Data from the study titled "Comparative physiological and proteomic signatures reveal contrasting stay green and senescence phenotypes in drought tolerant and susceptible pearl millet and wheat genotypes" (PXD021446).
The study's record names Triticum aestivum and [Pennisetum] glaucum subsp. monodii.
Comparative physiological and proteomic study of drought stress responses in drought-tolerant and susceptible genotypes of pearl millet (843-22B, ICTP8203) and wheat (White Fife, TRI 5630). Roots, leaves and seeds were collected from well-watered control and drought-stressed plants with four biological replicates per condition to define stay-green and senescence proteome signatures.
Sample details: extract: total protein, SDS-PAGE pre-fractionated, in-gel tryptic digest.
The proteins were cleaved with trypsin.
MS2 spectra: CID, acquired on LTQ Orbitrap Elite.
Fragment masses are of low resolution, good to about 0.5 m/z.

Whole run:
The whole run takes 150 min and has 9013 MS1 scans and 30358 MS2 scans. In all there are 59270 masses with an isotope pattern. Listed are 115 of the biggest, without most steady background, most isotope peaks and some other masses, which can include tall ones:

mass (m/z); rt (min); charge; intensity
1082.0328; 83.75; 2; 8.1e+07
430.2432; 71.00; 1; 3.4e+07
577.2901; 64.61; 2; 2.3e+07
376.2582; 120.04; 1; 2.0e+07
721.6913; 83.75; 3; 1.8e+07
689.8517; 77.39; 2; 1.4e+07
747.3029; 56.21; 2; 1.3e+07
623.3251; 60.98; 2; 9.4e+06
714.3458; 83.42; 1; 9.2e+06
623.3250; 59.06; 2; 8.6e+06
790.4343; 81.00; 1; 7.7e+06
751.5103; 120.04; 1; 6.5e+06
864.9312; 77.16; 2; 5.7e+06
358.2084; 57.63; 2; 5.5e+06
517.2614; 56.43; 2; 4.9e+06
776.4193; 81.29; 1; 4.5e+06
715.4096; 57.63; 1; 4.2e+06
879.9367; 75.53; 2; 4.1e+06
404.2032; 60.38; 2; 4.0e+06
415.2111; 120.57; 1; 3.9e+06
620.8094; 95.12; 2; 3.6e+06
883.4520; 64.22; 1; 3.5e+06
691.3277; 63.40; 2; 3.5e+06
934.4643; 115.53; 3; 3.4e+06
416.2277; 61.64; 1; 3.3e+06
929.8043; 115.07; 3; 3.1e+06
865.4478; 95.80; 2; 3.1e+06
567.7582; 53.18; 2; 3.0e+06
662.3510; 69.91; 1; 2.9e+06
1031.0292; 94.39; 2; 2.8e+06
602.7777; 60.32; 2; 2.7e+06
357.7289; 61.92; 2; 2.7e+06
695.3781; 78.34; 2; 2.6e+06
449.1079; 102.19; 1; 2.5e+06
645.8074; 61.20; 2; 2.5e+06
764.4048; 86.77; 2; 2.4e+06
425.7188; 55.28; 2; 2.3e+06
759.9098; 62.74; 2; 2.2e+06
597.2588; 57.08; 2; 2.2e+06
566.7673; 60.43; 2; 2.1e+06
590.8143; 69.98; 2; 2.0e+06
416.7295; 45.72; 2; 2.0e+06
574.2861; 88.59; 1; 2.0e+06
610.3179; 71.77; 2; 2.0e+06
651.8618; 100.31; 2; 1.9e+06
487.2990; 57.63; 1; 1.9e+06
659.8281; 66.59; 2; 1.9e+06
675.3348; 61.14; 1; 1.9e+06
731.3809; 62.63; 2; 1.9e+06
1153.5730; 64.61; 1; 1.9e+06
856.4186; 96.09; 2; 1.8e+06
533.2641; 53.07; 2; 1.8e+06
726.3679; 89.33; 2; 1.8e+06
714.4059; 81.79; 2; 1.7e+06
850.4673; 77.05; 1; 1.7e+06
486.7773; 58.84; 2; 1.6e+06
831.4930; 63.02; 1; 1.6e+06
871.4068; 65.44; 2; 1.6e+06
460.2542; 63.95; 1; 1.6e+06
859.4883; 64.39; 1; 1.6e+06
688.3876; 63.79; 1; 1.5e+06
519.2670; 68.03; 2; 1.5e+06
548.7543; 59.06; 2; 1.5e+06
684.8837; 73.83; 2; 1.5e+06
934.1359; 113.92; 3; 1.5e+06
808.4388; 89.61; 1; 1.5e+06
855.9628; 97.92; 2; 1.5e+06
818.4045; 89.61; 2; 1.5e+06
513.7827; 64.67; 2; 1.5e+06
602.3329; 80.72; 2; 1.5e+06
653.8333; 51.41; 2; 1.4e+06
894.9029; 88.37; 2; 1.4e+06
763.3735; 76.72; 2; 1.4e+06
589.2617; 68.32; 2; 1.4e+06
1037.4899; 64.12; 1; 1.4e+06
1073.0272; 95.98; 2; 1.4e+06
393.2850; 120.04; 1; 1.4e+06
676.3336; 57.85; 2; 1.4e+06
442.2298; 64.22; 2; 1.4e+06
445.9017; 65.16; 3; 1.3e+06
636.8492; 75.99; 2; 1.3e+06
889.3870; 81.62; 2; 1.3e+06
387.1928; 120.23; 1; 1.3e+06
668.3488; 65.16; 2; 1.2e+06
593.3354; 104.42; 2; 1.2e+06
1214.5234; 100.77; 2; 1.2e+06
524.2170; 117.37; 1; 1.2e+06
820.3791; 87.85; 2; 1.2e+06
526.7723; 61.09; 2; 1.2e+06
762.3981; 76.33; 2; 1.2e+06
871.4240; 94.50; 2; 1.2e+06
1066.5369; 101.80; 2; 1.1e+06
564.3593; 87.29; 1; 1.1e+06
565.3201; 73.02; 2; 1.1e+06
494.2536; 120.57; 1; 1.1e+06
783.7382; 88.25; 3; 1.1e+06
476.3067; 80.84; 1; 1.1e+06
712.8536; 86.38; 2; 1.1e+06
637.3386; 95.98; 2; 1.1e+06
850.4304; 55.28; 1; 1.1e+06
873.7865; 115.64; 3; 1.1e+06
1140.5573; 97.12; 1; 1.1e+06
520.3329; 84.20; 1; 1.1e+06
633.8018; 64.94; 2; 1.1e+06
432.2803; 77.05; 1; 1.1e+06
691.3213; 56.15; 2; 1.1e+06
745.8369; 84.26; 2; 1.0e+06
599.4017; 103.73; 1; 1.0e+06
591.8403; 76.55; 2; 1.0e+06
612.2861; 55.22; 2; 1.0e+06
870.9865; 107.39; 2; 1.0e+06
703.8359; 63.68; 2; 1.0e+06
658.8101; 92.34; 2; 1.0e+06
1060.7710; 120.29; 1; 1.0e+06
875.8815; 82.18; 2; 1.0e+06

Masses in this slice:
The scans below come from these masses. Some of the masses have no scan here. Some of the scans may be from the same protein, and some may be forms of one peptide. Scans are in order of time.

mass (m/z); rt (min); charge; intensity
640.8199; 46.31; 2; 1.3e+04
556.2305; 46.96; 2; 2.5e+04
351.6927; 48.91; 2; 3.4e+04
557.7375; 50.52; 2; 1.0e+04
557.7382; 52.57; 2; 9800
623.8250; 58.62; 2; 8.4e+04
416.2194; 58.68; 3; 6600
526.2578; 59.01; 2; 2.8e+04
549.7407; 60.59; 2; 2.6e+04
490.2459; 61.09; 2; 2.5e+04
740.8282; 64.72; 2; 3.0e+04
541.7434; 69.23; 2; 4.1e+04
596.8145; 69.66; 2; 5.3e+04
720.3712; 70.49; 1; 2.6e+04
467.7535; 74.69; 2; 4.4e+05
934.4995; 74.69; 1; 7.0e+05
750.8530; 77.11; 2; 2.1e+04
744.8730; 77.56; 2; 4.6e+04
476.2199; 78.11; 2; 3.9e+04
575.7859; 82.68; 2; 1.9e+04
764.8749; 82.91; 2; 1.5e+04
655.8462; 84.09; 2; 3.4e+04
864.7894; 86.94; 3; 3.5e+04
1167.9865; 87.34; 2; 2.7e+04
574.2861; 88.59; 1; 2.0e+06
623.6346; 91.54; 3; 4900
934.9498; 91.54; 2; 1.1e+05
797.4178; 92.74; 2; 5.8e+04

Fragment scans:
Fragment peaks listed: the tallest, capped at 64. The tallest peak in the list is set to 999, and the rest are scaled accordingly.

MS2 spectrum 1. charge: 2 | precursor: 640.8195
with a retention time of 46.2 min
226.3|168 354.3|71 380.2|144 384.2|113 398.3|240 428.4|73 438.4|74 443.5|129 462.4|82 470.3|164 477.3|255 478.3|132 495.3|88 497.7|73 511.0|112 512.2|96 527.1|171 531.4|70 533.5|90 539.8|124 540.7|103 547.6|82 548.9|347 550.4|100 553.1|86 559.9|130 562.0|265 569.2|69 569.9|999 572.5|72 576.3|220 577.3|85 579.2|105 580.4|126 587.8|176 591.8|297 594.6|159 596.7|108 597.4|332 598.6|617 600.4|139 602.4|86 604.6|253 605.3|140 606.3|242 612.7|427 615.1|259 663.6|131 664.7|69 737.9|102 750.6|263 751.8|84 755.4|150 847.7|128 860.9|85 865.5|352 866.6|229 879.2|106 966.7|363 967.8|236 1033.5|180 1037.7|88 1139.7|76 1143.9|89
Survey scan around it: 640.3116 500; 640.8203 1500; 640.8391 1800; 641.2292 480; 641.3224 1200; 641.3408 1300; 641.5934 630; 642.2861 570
Annotated peaks: {"477.3": "y4", "576.3": "y5 +V", "663.6": "y6 +S", "750.6": "y7 +S", "865.5": "y8 +D", "966.7": "y9 +T", "1037.7": "y10 +A", "569.2": "y11²⁺ +V", "612.7": "y12²⁺ +S", "531.4": "b6", "1033.5": "b11", "398.3": "b5-H2O", "600.4": "b7-H2O", "577.3": "y5 iso1", "664.7": "y6 iso1", "866.6": "y8 iso1", "967.8": "y9 iso1"}
Suggested sequence: GSVATDSSVTQTK
Probability: 99%
Competing matches: none in contention
Protein: ACT domain-containing protein ACR (CFC21_070803, A0A9R1HFG0, Triticum aestivum)

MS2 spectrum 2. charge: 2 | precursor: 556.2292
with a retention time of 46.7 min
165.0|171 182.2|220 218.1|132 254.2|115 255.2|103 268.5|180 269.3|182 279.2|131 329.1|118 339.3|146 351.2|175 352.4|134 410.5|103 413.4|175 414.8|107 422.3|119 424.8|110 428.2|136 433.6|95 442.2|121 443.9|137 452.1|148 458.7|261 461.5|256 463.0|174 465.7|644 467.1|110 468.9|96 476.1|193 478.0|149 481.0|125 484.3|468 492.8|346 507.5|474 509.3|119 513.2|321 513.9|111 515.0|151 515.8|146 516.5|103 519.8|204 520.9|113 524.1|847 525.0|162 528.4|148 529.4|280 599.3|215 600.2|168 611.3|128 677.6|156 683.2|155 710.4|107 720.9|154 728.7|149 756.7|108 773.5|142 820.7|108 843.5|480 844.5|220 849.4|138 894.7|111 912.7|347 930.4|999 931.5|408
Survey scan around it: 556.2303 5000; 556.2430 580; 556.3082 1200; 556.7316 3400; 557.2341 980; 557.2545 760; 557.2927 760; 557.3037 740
Annotated peaks: {"182.2": "y1 +Y", "269.3": "y2 +S", "513.2": "y4 +ED", "254.2": "b2 +RP", "484.3": "b4 +ET", "599.3": "b5 +D", "843.5": "b7 +ED", "930.4": "b8 +S", "465.7": "b8²⁺", "710.4": "b6-H2O", "844.5": "b7 iso1", "931.5": "b8 iso1"}
Suggested sequence: RPETDEDSY
Probability: 99%
Competing matches: none in contention
Protein: ACT domain-containing protein ACR (CFC21_070803, A0A9R1HFG0, Triticum aestivum)

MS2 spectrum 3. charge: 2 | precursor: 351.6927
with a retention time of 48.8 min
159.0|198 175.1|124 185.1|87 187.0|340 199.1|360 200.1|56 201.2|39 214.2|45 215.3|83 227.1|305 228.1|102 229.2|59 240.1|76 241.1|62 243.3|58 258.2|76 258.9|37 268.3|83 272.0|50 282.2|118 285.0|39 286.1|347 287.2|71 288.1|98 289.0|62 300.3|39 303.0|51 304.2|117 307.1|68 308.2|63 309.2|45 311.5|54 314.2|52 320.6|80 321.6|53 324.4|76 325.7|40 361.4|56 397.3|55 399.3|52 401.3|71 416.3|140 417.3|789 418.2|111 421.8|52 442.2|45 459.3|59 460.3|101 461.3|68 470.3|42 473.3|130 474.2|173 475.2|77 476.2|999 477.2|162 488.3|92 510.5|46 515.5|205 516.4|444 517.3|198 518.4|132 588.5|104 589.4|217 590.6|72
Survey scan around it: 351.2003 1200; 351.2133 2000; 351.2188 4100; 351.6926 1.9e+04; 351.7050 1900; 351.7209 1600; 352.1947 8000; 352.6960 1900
Annotated peaks: no ion series assigned
Suggested sequence: no confident match

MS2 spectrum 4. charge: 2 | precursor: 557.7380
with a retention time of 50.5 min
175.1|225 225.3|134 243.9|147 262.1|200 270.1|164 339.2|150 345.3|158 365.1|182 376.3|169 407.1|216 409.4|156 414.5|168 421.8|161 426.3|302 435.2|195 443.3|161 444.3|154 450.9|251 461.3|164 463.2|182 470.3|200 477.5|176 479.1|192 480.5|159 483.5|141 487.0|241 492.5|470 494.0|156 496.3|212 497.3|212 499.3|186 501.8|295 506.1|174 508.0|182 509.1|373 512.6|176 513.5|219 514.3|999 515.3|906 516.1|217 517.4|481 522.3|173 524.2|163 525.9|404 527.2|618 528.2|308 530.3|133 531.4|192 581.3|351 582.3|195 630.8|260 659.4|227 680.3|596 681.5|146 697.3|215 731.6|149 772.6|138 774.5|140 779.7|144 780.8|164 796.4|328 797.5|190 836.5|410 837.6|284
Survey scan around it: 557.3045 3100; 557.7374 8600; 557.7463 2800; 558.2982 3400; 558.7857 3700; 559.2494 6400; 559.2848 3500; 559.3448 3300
Annotated peaks: {"175.1": "y1 +R", "262.1": "y2 +S", "524.2": "y4 +M(+15.99)D", "581.3": "y5 +G", "680.3": "y6 +V", "836.5": "y8 +GV", "492.5": "y9²⁺ +M(+15.99)", "435.2": "b4", "681.5": "y6 iso1", "837.6": "y8 iso1"}
Suggested sequence: MM(+15.99)GVVGM(+15.99)DSR
Probability: 60%
Competing matches: M(+15.99)MGVVGM(+15.99)DSR [35%]
Positional isomers that this scan does not fully resolve.
Protein: RRM domain-containing protein (LOC123164316, A0A3B6TJ86, Triticum aestivum)

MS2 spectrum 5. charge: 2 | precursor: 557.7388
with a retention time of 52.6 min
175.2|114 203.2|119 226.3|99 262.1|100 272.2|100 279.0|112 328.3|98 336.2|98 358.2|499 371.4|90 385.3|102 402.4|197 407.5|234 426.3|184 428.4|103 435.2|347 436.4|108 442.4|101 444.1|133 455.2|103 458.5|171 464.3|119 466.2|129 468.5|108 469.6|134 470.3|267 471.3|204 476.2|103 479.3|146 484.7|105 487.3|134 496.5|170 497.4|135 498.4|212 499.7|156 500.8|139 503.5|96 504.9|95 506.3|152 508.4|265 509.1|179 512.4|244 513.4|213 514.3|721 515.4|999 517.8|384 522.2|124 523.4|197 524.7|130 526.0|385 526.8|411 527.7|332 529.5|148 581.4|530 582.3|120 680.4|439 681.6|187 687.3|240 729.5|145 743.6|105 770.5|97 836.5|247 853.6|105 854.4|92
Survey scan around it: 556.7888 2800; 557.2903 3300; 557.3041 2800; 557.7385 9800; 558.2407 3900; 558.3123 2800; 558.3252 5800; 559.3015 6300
Annotated peaks: {"175.2": "y1 +R", "262.1": "y2 +S", "581.4": "y5 +GM(+15.99)D", "680.4": "y6 +V", "836.5": "y8 +GV", "279.0": "b2 +M(+15.99)M", "336.2": "b3 +G", "435.2": "b4 +V", "436.4": "b4 iso1", "582.3": "y5 iso1", "681.6": "y6 iso1"}
Suggested sequence: M(+15.99)MGVVGM(+15.99)DSR
Probability: 70%
Competing matches: MM(+15.99)GVVGM(+15.99)DSR [20%]
Positional isomers that this scan does not fully resolve.
Protein: RRM domain-containing protein (LOC123164316, A0A3B6TJ86, Triticum aestivum)

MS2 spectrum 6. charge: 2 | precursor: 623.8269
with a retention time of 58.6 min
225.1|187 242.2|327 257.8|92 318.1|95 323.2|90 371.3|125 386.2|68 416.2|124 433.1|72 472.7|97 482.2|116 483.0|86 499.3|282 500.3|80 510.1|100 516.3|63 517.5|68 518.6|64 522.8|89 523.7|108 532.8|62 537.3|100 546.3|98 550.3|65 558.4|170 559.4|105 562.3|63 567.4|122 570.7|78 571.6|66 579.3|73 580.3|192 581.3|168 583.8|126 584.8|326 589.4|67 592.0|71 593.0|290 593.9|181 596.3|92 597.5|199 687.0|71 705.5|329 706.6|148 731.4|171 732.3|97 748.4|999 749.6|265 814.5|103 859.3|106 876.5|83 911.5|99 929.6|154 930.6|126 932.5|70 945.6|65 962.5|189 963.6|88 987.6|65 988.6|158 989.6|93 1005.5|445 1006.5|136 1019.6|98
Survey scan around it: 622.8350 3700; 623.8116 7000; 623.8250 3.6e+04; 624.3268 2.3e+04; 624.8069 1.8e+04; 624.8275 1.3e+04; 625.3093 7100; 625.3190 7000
Annotated peaks: {"318.1": "y2 +K(+43.01)K", "580.3": "y4 +FD", "748.4": "y6 +PA", "876.5": "y7 +Q", "1005.5": "y8 +E", "567.4": "y9²⁺ +Q", "242.2": "b2 +LQ", "371.3": "b3 +E", "499.3": "b4 +Q", "596.3": "b5 +P", "814.5": "b7 +AF", "929.6": "b8 +D", "562.3": "y4-H2O", "987.6": "y8-H2O", "225.1": "b2-NH3", "579.3": "b5-NH3", "911.5": "b8-H2O", "500.3": "b4 iso1", "749.6": "y6 iso1", "1006.5": "y8 iso1"}
Suggested sequence: LQEQPAFDK(+43.01)K
Probability: 90%
Competing matches: none in contention
Protein: Translationally-controlled tumor protein homolog (TCTP, Q8LRM8, Triticum aestivum)

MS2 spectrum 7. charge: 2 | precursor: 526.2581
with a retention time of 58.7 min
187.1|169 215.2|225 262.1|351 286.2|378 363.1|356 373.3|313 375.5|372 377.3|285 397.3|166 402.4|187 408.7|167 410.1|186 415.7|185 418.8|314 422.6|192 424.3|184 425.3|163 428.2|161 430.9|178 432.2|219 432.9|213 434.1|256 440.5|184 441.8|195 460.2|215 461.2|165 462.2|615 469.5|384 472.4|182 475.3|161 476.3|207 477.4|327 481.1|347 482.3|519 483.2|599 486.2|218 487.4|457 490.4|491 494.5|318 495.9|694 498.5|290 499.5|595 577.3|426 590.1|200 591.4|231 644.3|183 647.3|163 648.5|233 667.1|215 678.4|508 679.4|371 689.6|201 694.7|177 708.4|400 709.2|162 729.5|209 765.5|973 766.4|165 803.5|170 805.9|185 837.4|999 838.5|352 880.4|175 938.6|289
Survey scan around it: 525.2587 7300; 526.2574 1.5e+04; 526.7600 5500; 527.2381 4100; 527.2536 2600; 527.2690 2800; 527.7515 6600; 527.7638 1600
Annotated peaks: {"262.1": "y2 +SR", "363.1": "y3 +T", "462.2": "y4 +V", "577.3": "y5 +D", "708.4": "y6 +M", "837.4": "y7 +E", "215.2": "b2 +IT", "475.3": "b4 +EM", "590.1": "b5 +D", "187.1": "a2", "838.5": "y7 iso1"}
Suggested sequence: ITEMDVTSR
Probability: 99%
Competing matches: none in contention
Protein: Coatomer subunit gamma (A0A3B6HTK9, Triticum aestivum)

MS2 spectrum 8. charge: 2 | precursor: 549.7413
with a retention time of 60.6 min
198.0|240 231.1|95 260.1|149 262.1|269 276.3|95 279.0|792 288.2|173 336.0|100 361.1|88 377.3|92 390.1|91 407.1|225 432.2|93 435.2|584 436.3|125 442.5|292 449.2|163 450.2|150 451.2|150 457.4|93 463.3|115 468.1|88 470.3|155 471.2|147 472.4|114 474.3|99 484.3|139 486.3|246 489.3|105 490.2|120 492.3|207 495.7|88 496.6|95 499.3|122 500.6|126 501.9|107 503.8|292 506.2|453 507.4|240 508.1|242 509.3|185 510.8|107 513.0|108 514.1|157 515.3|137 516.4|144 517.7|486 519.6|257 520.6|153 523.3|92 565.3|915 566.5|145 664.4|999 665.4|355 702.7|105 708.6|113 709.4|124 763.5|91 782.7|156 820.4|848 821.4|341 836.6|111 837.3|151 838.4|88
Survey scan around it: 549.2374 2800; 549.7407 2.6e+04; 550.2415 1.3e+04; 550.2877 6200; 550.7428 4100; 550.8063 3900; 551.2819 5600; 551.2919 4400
Annotated peaks: {"262.1": "y2 +SR", "377.3": "y3 +D", "508.1": "y4 +M", "565.3": "y5 +G", "664.4": "y6 +V", "763.5": "y7 +V", "820.4": "y8 +G", "279.0": "b2 +MM(+15.99)", "336.0": "b3 +G", "435.2": "b4 +V", "837.3": "b8", "436.3": "b4 iso1", "566.5": "y5 iso1", "665.4": "y6 iso1", "821.4": "y8 iso1", "838.4": "b8 iso1"}
Suggested sequence: MM(+15.99)GVVGMDSR
Probability: 70%
Competing matches: M(+15.99)MGVVGMDSR [25%]
Positional isomers that this scan does not fully resolve.
Protein: RRM domain-containing protein (LOC123164316, A0A3B6TJ86, Triticum aestivum)

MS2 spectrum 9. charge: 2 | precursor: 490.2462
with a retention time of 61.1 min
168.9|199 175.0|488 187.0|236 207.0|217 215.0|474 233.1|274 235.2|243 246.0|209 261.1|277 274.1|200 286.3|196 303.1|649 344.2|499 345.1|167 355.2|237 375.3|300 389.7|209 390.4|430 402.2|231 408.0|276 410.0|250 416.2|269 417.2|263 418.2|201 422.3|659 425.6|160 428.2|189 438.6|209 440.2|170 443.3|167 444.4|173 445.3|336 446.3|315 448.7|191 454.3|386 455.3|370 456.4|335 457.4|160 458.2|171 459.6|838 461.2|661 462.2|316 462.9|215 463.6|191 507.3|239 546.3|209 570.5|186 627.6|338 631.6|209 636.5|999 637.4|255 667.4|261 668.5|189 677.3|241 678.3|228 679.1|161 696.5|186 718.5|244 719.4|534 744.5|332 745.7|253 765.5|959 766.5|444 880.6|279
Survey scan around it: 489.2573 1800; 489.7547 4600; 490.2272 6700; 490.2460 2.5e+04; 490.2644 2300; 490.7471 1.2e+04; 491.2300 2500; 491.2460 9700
Annotated peaks: {"175.0": "y1 +R", "246.0": "y2 +A", "303.1": "y3 +G", "416.2": "y4 +L", "636.5": "y6 +YG", "765.5": "y7 +E", "880.6": "y8 +D", "215.0": "b2 +VD", "344.2": "b3 +E", "507.3": "b4 +Y", "677.3": "b6 +GL", "187.0": "a2", "637.4": "y6 iso1", "766.5": "y7 iso1"}
Suggested sequence: VDEYGLGAR
Probability: 99%
Competing matches: none in contention
Protein: Coatomer subunit gamma (A0A3B6HTK9, Triticum aestivum)

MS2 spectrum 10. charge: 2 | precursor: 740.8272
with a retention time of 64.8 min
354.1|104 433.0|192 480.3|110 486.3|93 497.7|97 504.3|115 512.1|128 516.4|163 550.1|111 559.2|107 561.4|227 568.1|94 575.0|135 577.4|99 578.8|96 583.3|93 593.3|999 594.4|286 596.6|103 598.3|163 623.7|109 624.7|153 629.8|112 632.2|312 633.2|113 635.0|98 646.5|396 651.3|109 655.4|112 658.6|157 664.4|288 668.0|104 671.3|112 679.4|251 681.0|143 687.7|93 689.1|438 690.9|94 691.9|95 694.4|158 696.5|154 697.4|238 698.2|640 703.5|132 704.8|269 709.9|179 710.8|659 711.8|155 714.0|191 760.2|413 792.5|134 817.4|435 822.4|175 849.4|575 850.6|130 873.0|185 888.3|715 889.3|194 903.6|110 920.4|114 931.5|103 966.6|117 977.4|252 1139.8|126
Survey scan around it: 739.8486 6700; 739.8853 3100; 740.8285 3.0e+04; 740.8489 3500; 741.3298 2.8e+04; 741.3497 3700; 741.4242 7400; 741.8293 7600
Annotated peaks: {"593.3": "y5", "664.4": "y6 +A", "792.5": "y8 +AG", "849.4": "y9 +G", "920.4": "y10 +A", "977.4": "y11 +G", "646.5": "y15²⁺", "433.0": "b4", "504.3": "b5 +A", "632.2": "b7 +GA", "689.1": "b8 +G", "760.2": "b9 +A", "817.4": "b10 +G", "888.3": "b11 +A", "486.3": "b5-H2O", "671.3": "b8-H2O", "594.4": "y5 iso1", "633.2": "b7 iso1", "850.6": "y9 iso1", "889.3": "b11 iso1"}
Suggested sequence: (+42.01)-M(+15.99)DAGAGAGAGAPYASR
Probability: 99%
Competing matches: none in contention
Protein: PHD finger protein ALFIN-LIKE (CFC21_007451, A0A9R1IRP1, Triticum aestivum)

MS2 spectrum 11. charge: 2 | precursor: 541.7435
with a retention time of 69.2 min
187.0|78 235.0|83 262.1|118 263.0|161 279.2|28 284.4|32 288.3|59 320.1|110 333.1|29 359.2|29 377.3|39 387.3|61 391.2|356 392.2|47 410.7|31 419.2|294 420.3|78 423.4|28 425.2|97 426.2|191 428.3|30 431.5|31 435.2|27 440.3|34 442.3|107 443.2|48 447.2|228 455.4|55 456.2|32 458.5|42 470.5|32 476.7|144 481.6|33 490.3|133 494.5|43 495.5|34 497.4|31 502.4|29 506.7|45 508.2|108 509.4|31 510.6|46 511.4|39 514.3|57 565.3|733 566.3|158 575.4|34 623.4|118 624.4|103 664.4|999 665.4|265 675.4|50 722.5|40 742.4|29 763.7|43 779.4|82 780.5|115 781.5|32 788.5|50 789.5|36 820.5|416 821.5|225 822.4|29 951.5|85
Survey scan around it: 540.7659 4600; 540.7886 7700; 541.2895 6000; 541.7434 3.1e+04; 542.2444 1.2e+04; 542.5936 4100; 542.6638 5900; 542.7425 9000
Annotated peaks: {"262.1": "y2 +SR", "377.3": "y3 +D", "508.2": "y4 +M", "565.3": "y5 +G", "664.4": "y6 +V", "820.5": "y8 +GV", "951.5": "y9 +M", "476.7": "y9²⁺", "263.0": "b2 +MM", "320.1": "b3 +G", "419.2": "b4 +V", "575.4": "b6 +VG", "359.2": "y3-H2O", "235.0": "a2", "391.2": "a4", "490.3": "y4-H2O or a5", "420.3": "b4 iso1", "509.4": "y4 iso1", "566.3": "y5 iso1", "665.4": "y6 iso1"}
Suggested sequence: MMGVVGMDSR
Probability: 99%
Competing matches: none in contention
Protein: RRM domain-containing protein (LOC123164316, A0A3B6TJ86, Triticum aestivum)

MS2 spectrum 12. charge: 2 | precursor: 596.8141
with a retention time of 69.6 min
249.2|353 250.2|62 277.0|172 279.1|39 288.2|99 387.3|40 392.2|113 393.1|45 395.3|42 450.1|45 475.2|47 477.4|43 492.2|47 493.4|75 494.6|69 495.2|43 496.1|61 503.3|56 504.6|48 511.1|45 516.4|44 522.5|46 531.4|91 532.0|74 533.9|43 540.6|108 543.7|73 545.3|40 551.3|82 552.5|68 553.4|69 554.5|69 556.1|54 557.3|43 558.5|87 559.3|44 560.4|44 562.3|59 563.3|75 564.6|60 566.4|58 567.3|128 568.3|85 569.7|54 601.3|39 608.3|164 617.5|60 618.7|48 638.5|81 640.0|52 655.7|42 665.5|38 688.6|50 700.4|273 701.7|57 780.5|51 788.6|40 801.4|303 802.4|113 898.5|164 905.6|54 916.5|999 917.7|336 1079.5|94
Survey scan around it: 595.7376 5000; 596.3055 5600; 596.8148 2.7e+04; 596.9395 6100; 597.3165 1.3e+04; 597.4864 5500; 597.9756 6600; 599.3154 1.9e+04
Annotated peaks: {"288.2": "y2 +LR", "387.3": "y3 +V", "700.4": "y6 +DPT", "801.4": "y7 +T", "916.5": "y8 +D", "1079.5": "y9 +Y", "540.6": "y9²⁺", "277.0": "b2 +IY", "392.2": "b3 +D", "493.4": "b4 +T", "608.3": "b5 +D", "905.6": "b8 +PTV", "567.3": "y5-H2O", "898.5": "y8-H2O", "531.4": "y9-H2O²⁺", "475.2": "b4-H2O", "249.2": "a2", "802.4": "y7 iso1"}
Suggested sequence: IYDTDPTVLR
Probability: 99%
Competing matches: none in contention
Protein: X8 domain-containing protein (LOC123183283, A0A3B6A1T4, Triticum aestivum)

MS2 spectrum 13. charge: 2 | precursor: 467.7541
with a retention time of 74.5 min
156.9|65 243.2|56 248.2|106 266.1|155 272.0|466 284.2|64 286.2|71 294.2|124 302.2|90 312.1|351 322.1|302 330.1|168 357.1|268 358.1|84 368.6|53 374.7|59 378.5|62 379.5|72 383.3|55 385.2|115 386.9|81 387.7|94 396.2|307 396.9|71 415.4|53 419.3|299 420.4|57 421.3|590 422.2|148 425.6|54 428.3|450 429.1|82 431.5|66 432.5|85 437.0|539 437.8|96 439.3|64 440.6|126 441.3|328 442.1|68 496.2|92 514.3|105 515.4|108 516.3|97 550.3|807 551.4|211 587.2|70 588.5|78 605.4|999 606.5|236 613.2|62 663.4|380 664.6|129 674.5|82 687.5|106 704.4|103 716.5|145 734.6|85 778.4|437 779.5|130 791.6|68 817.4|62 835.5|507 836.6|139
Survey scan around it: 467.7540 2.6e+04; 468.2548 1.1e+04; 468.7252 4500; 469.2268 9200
Annotated peaks: {"322.1": "y2 +FR", "421.3": "y3 +V", "550.3": "y4 +E", "663.4": "y5 +L", "778.4": "y6 +D", "835.5": "y7 +G", "272.0": "b3 +VGD", "385.2": "b4 +L", "514.3": "b5 +E", "613.2": "b6 +V", "817.4": "y7-H2O", "496.2": "b5-H2O", "422.2": "y3 iso1", "551.4": "y4 iso1", "664.6": "y5 iso1", "779.5": "y6 iso1", "836.6": "y7 iso1"}
Suggested sequence: VGDLEVFR
Probability: 99%
Competing matches: none in contention
Protein: a variant or close relative of PCI domain-containing protein (LOC123084969, A0A3B6HN52, Triticum aestivum)

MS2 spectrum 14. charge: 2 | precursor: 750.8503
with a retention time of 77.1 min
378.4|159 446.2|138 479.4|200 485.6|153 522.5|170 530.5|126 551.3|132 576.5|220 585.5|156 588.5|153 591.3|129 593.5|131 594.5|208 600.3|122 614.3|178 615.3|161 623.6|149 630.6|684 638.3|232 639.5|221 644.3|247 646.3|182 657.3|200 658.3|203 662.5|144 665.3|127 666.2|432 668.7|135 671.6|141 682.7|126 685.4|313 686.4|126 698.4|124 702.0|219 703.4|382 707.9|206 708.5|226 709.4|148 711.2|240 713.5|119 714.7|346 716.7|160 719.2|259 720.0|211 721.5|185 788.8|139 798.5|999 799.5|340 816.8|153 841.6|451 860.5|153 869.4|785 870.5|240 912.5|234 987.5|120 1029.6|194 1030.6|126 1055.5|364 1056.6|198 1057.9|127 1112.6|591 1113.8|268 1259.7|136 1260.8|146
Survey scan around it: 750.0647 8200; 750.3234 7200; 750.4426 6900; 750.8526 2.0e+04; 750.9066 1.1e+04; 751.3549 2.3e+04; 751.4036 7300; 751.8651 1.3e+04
Annotated peaks: {"378.4": "y4", "479.4": "y5 +T", "594.5": "y6 +D", "798.5": "y8 +GF", "869.4": "y9 +A", "1055.5": "y11 +GE", "1112.6": "y12 +G", "1259.7": "y13 +F", "630.6": "y13²⁺", "666.2": "y14²⁺ +A", "446.2": "b5", "703.4": "b8 +GEA", "614.3": "b7-H2O", "685.4": "b8-H2O", "686.4": "b8-H2O iso1", "799.5": "y8 iso1", "870.5": "y9 iso1", "1056.6": "y11 iso1", "1113.8": "y12 iso1"}
Suggested sequence: GLAFGGEAGFDTSSGK
Probability: 99%
Competing matches: none in contention
Protein: Mitochondrial outer membrane protein porin 5 (CFC21_051256, A0A9R1GMK8, Triticum aestivum)

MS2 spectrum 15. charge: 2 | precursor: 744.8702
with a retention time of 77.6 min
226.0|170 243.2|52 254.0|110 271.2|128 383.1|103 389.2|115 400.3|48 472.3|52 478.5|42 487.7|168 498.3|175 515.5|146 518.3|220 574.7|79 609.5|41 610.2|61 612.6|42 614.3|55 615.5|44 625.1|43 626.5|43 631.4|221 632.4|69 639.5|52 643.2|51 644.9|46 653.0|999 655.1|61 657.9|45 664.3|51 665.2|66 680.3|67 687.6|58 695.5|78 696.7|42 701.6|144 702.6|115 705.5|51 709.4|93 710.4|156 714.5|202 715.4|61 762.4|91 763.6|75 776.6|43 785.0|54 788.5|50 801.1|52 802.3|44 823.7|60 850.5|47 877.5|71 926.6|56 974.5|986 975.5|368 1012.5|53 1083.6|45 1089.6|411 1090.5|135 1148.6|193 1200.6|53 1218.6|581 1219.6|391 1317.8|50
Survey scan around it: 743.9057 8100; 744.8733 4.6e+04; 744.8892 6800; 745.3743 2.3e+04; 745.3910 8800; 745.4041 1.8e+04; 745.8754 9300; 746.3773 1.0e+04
Annotated peaks: {"389.2": "y3 +TIR", "518.3": "y4 +E", "631.4": "y5 +L", "762.4": "y6 +M", "877.5": "y7 +D", "974.5": "y8 +P", "487.7": "y8²⁺", "1089.6": "y9 +D", "1218.6": "y10 +E", "1317.8": "y11 +V", "271.2": "b2 +K(+43.01)V", "400.3": "b3 +E", "515.5": "b4 +D", "614.3": "y5-NH3", "1200.6": "y10-H2O", "383.1": "b3-NH3", "498.3": "b4-NH3", "709.4": "b6-H2O", "710.4": "b6-NH3", "1083.6": "b9-NH3", "243.2": "a2", "632.4": "y5 iso1", "975.5": "y8 iso1", "1090.5": "y9 iso1", "1219.6": "y10 iso1"}
Suggested sequence: K(+43.01)VEDPDMLETIR
Probability: 55%
Competing matches: (+43.01)-KVEDPDMLETIR [30%]
Positional isomers that this scan does not fully resolve.
Protein: ACT domain-containing protein ACR (CFC21_070803, A0A9R1HFG0, Triticum aestivum)

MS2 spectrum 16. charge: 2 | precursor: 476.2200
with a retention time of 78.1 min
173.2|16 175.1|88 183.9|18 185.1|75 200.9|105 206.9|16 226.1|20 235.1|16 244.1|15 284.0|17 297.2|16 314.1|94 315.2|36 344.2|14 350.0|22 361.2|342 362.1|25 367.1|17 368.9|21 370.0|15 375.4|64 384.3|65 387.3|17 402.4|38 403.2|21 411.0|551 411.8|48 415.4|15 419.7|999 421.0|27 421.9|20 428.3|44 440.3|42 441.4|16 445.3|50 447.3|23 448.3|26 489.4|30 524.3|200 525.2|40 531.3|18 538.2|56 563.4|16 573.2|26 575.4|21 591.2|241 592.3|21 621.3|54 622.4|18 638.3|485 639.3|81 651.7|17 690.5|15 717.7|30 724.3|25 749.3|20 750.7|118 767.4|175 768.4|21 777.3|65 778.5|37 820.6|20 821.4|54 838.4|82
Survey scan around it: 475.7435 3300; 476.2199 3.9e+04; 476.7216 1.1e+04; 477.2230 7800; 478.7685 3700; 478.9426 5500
Annotated peaks: {"175.1": "y1 +R", "361.2": "y2 +W", "524.3": "y3 +Y", "638.3": "y4 +N", "767.4": "y5 +E", "384.3": "y5²⁺", "838.4": "y6 +A", "419.7": "y6²⁺", "185.1": "b2 +(+42.01)-AA", "314.1": "b3 +E", "428.3": "b4 +N", "591.2": "b5 +Y", "777.3": "b6 +W", "621.3": "y4-NH3", "821.4": "y6-NH3", "573.2": "b5-H2O", "362.1": "y2 iso1", "525.2": "y3 iso1", "592.3": "b5 iso1", "622.4": "y4-NH3 iso1", "639.3": "y4 iso1", "768.4": "y5 iso1"}
Suggested sequence: (+42.01)-AAENYWR
Probability: 98%
Competing matches: none in contention
Protein: RRM domain-containing protein (LOC123164316, A0A3B6TJ86, Triticum aestivum)

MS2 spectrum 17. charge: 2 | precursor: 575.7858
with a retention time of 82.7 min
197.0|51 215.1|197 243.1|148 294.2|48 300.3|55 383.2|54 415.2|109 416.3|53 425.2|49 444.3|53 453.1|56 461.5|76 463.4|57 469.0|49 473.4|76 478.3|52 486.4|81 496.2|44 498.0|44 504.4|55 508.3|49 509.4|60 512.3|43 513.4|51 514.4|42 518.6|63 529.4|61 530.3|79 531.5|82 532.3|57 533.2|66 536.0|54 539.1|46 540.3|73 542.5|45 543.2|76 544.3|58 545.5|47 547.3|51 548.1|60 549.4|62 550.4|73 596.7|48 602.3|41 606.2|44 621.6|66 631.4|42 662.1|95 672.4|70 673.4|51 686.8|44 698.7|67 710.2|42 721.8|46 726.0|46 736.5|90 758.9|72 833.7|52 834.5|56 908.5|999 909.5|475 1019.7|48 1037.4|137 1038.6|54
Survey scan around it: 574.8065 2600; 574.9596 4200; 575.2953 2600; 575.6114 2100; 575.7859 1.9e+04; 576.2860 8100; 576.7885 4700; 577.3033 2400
Annotated peaks: {"294.2": "y2 +FK", "508.3": "y4 +DV", "736.5": "y6 +DL", "908.5": "y8 +GD", "1037.4": "y9 +E", "243.1": "b2 +LE", "300.3": "b3 +G", "415.2": "b4 +D", "530.3": "b5 +D", "834.5": "y7-NH3", "512.3": "b5-H2O", "215.1": "a2", "909.5": "y8 iso1", "1038.6": "y9 iso1"}
Suggested sequence: LEGDDLDVFK
Probability: 99%
Competing matches: none in contention
Protein: Translationally-controlled tumor protein homolog (TCTP, Q8LRM8, Triticum aestivum)

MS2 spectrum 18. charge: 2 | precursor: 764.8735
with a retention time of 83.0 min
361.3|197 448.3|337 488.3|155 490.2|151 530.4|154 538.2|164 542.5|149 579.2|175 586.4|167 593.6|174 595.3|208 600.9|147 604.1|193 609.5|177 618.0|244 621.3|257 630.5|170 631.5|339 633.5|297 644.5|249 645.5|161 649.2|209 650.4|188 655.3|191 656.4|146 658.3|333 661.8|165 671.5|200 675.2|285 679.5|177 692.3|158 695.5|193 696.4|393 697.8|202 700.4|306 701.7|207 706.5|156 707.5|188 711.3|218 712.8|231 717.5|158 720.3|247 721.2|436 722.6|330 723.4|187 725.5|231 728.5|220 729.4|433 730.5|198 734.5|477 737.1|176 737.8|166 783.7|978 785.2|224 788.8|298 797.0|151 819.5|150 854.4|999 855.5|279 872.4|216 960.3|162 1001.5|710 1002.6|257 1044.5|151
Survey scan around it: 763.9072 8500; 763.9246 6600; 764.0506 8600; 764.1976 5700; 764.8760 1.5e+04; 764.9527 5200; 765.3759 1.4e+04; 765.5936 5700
Annotated peaks: {"361.3": "y3 +ADR", "448.3": "y4 +S", "595.3": "y5 +F", "696.4": "y6 +T", "854.4": "y8 +AS", "1001.5": "y9 +F", "644.5": "y11²⁺ +DK(+43.01)", "658.3": "b6-NH3", "729.4": "y13²⁺ or b7-NH3", "855.5": "y8 iso1", "1002.6": "y9 iso1"}
Suggested sequence: AVADK(+43.01)FASTFSADR
Probability: 70%
Competing matches: (+43.01)-AVADKFASTFSADR [5%]
Positional isomers that this scan does not fully resolve.
Protein: PCI domain-containing protein (LOC123084969, A0A3B6HN52, Triticum aestivum), if the peptide is right

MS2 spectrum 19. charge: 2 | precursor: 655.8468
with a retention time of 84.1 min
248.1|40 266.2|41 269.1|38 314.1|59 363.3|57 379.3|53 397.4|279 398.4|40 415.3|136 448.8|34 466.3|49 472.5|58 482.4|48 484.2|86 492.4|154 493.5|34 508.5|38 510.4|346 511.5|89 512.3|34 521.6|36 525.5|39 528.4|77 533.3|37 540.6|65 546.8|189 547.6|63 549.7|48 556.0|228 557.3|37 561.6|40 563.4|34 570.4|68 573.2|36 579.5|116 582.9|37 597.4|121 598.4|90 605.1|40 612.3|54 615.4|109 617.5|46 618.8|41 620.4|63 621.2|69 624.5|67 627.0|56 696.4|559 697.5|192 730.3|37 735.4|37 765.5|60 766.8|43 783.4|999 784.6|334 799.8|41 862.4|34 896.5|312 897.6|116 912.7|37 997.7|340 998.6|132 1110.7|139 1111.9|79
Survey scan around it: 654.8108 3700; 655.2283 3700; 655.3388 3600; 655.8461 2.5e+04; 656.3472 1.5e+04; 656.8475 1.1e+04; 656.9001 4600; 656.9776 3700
Annotated peaks: {"248.1": "y2 +TK", "363.3": "y3 +D", "696.4": "y6 +GEF", "783.4": "y7 +S", "896.5": "y8 +I", "448.8": "y8²⁺", "997.7": "y9 +T", "1110.7": "y10 +L", "556.0": "y10²⁺", "415.3": "b4", "528.4": "b5 +I", "615.4": "b6 +S", "546.8": "y10-H2O²⁺", "397.4": "b4-H2O", "597.4": "b6-H2O", "510.4": "y4 or b5-H2O", "398.4": "b4-H2O iso1", "697.5": "y6 iso1", "784.6": "y7 iso1", "897.6": "y8 iso1", "998.6": "y9 iso1"}
Suggested sequence: SLLTISGEFDTK
Probability: 99%
Competing matches: none in contention
Protein: Mitochondrial outer membrane protein porin 5 (CFC21_051256, A0A9R1GMK8, Triticum aestivum)

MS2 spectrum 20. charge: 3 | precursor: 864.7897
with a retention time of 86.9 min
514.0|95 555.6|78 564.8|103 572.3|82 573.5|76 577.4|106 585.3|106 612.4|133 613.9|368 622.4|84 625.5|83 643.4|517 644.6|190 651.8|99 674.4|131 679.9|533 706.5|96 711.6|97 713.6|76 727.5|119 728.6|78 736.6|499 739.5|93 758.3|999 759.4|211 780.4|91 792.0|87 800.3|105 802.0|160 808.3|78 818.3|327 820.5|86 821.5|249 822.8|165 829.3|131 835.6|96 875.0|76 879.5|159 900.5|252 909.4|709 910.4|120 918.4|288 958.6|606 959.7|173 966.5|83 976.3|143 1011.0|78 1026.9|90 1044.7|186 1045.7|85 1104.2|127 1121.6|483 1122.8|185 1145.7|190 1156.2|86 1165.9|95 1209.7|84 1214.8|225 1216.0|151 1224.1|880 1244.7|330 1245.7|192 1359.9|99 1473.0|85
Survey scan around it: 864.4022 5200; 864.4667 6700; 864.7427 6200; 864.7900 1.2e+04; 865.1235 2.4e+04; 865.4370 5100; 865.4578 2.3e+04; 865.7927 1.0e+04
Annotated peaks: {"643.4": "y6", "758.3": "y7 +D", "958.6": "y9 +TV", "1121.6": "y10 +Y", "1244.7": "b11", "679.9": "b13²⁺ +GG", "736.6": "b14²⁺ +L", "818.3": "b15²⁺ +Y", "1224.1": "b23²⁺", "727.5": "b14-H2O²⁺", "966.5": "b18-H2O²⁺", "1214.8": "b23-H2O²⁺", "1145.7": "b10 or y22-H2O²⁺", "759.4": "y7 iso1", "959.7": "y9 iso1", "1122.8": "y10 iso1", "1245.7": "b11 iso1"}
Suggested sequence: K(+43.01)LSTNENTLTVGGLYTVDPQTAVK
Probability: 30%
Competing matches: (+43.01)-KLSTNENTLTVGGLYTVDPQTAVK [5%]
Positional isomers that this scan does not fully resolve.
Protein: Mitochondrial outer membrane protein porin 5 (CFC21_051256, A0A9R1GMK8, Triticum aestivum), if the peptide is right

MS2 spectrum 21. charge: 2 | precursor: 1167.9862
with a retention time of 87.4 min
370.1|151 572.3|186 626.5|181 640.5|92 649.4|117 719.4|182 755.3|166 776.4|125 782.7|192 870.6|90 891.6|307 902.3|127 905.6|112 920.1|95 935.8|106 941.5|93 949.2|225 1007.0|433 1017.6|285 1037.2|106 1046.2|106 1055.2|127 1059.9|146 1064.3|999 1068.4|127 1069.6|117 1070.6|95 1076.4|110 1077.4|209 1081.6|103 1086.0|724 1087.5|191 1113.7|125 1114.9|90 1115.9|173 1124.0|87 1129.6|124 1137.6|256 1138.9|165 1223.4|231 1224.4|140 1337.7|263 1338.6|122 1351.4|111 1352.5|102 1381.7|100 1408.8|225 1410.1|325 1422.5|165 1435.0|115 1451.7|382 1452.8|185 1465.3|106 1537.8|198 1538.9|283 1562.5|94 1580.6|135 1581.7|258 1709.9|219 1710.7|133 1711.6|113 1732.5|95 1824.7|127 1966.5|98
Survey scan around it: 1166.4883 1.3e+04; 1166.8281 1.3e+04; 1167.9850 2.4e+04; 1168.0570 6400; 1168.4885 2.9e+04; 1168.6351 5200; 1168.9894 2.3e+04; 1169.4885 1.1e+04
Annotated peaks: {"755.3": "y6", "1223.4": "y10", "870.6": "b7", "941.5": "b8 +A", "1451.7": "b12", "1709.9": "b14 +EE", "1068.4": "y9-H2O", "1224.4": "y10 iso1", "1452.8": "b12 iso1", "1710.7": "b14 iso1"}
Suggested sequence: LQQEEELAK(+43.01)HMAEEDDDDF
Probability: 90%
Competing matches: none in contention
Protein: PCI domain-containing protein (LOC123084969, A0A3B6HN52, Triticum aestivum)

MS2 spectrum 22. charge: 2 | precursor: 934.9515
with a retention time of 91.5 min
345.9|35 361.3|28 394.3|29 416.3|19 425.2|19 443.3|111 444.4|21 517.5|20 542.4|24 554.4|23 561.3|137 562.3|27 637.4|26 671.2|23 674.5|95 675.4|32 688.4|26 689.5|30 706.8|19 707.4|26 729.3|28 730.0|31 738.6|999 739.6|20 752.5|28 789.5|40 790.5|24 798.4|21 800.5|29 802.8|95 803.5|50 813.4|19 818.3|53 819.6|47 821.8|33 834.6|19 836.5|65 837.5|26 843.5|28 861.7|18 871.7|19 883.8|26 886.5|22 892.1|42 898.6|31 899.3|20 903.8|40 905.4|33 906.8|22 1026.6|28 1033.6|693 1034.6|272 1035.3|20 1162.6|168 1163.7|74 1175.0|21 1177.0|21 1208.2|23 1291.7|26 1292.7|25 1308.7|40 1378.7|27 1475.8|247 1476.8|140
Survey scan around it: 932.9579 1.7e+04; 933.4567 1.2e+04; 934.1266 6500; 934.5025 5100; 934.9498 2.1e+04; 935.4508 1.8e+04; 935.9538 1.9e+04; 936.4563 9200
Annotated peaks: {"361.3": "y3 +VSR", "561.3": "y5 +SL", "674.5": "y6 +I", "789.5": "y7 +D", "1033.6": "y9 +PF", "1162.6": "y10 +E", "1291.7": "y11 +E", "1378.7": "y12 +S", "1475.8": "y13 +P", "738.6": "y13²⁺", "802.8": "y14²⁺ +E", "394.3": "b3 +TYE", "707.4": "b6 +PSE", "836.5": "b7 +E", "1308.7": "b11", "818.3": "b7-H2O", "905.4": "a8", "562.3": "y5 iso1", "675.4": "y6 iso1", "790.5": "y7 iso1", "837.5": "b7 iso1", "1034.6": "y9 iso1", "1163.7": "y10 iso1", "1292.7": "y11 iso1", "1476.8": "y13 iso1"}
Suggested sequence: TYEPSEEPFDISLVSR
Probability: 99%
Competing matches: none in contention
Protein: Coatomer subunit gamma (A0A3B6HTK9, Triticum aestivum)

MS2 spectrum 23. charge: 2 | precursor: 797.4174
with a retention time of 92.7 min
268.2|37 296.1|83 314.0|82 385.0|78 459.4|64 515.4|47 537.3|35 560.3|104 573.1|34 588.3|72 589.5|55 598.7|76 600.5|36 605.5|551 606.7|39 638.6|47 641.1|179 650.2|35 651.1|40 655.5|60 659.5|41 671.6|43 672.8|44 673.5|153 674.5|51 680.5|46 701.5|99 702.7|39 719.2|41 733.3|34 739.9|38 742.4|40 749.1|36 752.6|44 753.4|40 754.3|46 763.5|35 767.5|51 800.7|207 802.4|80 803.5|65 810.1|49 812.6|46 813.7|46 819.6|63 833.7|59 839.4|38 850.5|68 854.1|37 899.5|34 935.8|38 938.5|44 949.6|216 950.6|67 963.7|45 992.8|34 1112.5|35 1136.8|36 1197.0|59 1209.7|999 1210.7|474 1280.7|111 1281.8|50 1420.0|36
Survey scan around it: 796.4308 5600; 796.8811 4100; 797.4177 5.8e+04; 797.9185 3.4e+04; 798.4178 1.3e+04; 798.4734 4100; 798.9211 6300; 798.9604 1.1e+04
Annotated peaks: {"459.4": "y4", "560.3": "y5 +T", "673.5": "y6 +L", "949.6": "y8 +FE", "1209.7": "y10 +PY", "605.5": "y10²⁺", "1280.7": "y11 +A", "641.1": "y11²⁺", "655.5": "y6-H2O", "296.1": "b3-H2O", "674.5": "y6 iso1", "950.6": "y8 iso1", "1210.7": "y10 iso1", "1281.8": "y11 iso1"}
Suggested sequence: EALAPYFELTNAVR
Probability: 99%
Competing matches: none in contention
Protein: PCI domain-containing protein (LOC123084969, A0A3B6HN52, Triticum aestivum)

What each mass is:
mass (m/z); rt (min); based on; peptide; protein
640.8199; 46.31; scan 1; GSVATDSSVTQTK; ACT domain-containing protein ACR (A0A9R1HFG0)
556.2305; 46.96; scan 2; RPETDEDSY; ACT domain-containing protein ACR (A0A9R1HFG0)
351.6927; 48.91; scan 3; unassigned; -
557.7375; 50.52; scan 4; MM(+15.99)GVVGM(+15.99)DSR (site uncertain); RRM domain-containing protein (A0A3B6TJ86)
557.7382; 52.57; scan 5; M(+15.99)MGVVGM(+15.99)DSR (site uncertain); RRM domain-containing protein (A0A3B6TJ86)
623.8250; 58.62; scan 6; LQEQPAFDK(+43.01)K; TCTP
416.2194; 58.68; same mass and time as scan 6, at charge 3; LQEQPAFDK(+43.01)K; TCTP
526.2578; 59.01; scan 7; ITEMDVTSR; Coatomer subunit gamma (A0A3B6HTK9)
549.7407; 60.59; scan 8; MM(+15.99)GVVGMDSR (site uncertain); RRM domain-containing protein (A0A3B6TJ86)
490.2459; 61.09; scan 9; VDEYGLGAR; Coatomer subunit gamma (A0A3B6HTK9)
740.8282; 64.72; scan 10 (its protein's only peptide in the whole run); (+42.01)-M(+15.99)DAGAGAGAGAPYASR; PHD finger protein ALFIN-LIKE (A0A9R1IRP1) (rests on one peptide)
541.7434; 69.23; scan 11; MMGVVGMDSR; RRM domain-containing protein (A0A3B6TJ86)
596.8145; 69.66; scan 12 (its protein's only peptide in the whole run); IYDTDPTVLR; X8 domain-containing protein (A0A3B6A1T4) (rests on one peptide)
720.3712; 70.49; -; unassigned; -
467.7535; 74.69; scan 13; VGDLEVFR; a variant or close relative of PCI domain-containing protein (A0A3B6HN52)
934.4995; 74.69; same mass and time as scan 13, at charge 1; VGDLEVFR; a variant or close relative of PCI domain-containing protein (A0A3B6HN52)
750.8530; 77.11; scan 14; GLAFGGEAGFDTSSGK; Mitochondrial outer membrane protein porin 5 (A0A9R1GMK8)
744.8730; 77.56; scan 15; K(+43.01)VEDPDMLETIR (site uncertain); ACT domain-containing protein ACR (A0A9R1HFG0)
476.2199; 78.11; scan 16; (+42.01)-AAENYWR; RRM domain-containing protein (A0A3B6TJ86)
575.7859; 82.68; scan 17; LEGDDLDVFK; TCTP
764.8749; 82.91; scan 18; AVADK(+43.01)FASTFSADR (uncertain); PCI domain-containing protein (A0A3B6HN52), if the peptide is right
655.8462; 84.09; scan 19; SLLTISGEFDTK; Mitochondrial outer membrane protein porin 5 (A0A9R1GMK8)
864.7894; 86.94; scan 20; K(+43.01)LSTNENTLTVGGLYTVDPQTAVK (only a guess); Mitochondrial outer membrane protein porin 5 (A0A9R1GMK8), if the peptide is right
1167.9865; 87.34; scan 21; LQQEEELAK(+43.01)HMAEEDDDDF; PCI domain-containing protein (A0A3B6HN52)
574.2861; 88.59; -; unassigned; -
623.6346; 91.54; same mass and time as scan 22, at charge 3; TYEPSEEPFDISLVSR; Coatomer subunit gamma (A0A3B6HTK9)
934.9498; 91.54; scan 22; TYEPSEEPFDISLVSR; Coatomer subunit gamma (A0A3B6HTK9)
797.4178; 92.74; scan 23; EALAPYFELTNAVR; PCI domain-containing protein (A0A3B6HN52)

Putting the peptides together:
- Scans 1, 2 and 15: 3 peptides of ACT domain-containing protein ACR (CFC21_070803, A0A9R1HFG0, Triticum aestivum). These scans cover residues 105-117, 126-137 and 258-266 of its 266 residues.
- Scans 4, 5, 8, 11 and 16: 2 peptides of RRM domain-containing protein (LOC123164316, A0A3B6TJ86, Triticum aestivum). These scans cover residues 2-8 and 160-169 of its 286 residues.
- Scans 6 and 17: 2 peptides of Translationally-controlled tumor protein homolog (TCTP, Q8LRM8, Triticum aestivum). These scans cover residues 76-85 and 102-111 of its 168 residues.
- Scans 7, 9 and 22: 3 peptides of Coatomer subunit gamma (A0A3B6HTK9, Triticum aestivum). These scans cover residues 290-298, 584-599 and 804-812 of its 896 residues.
- Scans 13, 21 and 23: 3 peptides of PCI domain-containing protein (LOC123084969, A0A3B6HN52, Triticum aestivum) or of its close relatives. Scan 18 may belong here too.
- Scans 14 and 19: 2 peptides of Mitochondrial outer membrane protein porin 5 (CFC21_051256, A0A9R1GMK8, Triticum aestivum). These scans cover residues 140-155 and 250-261 of its 277 residues. Scan 20 may belong here too.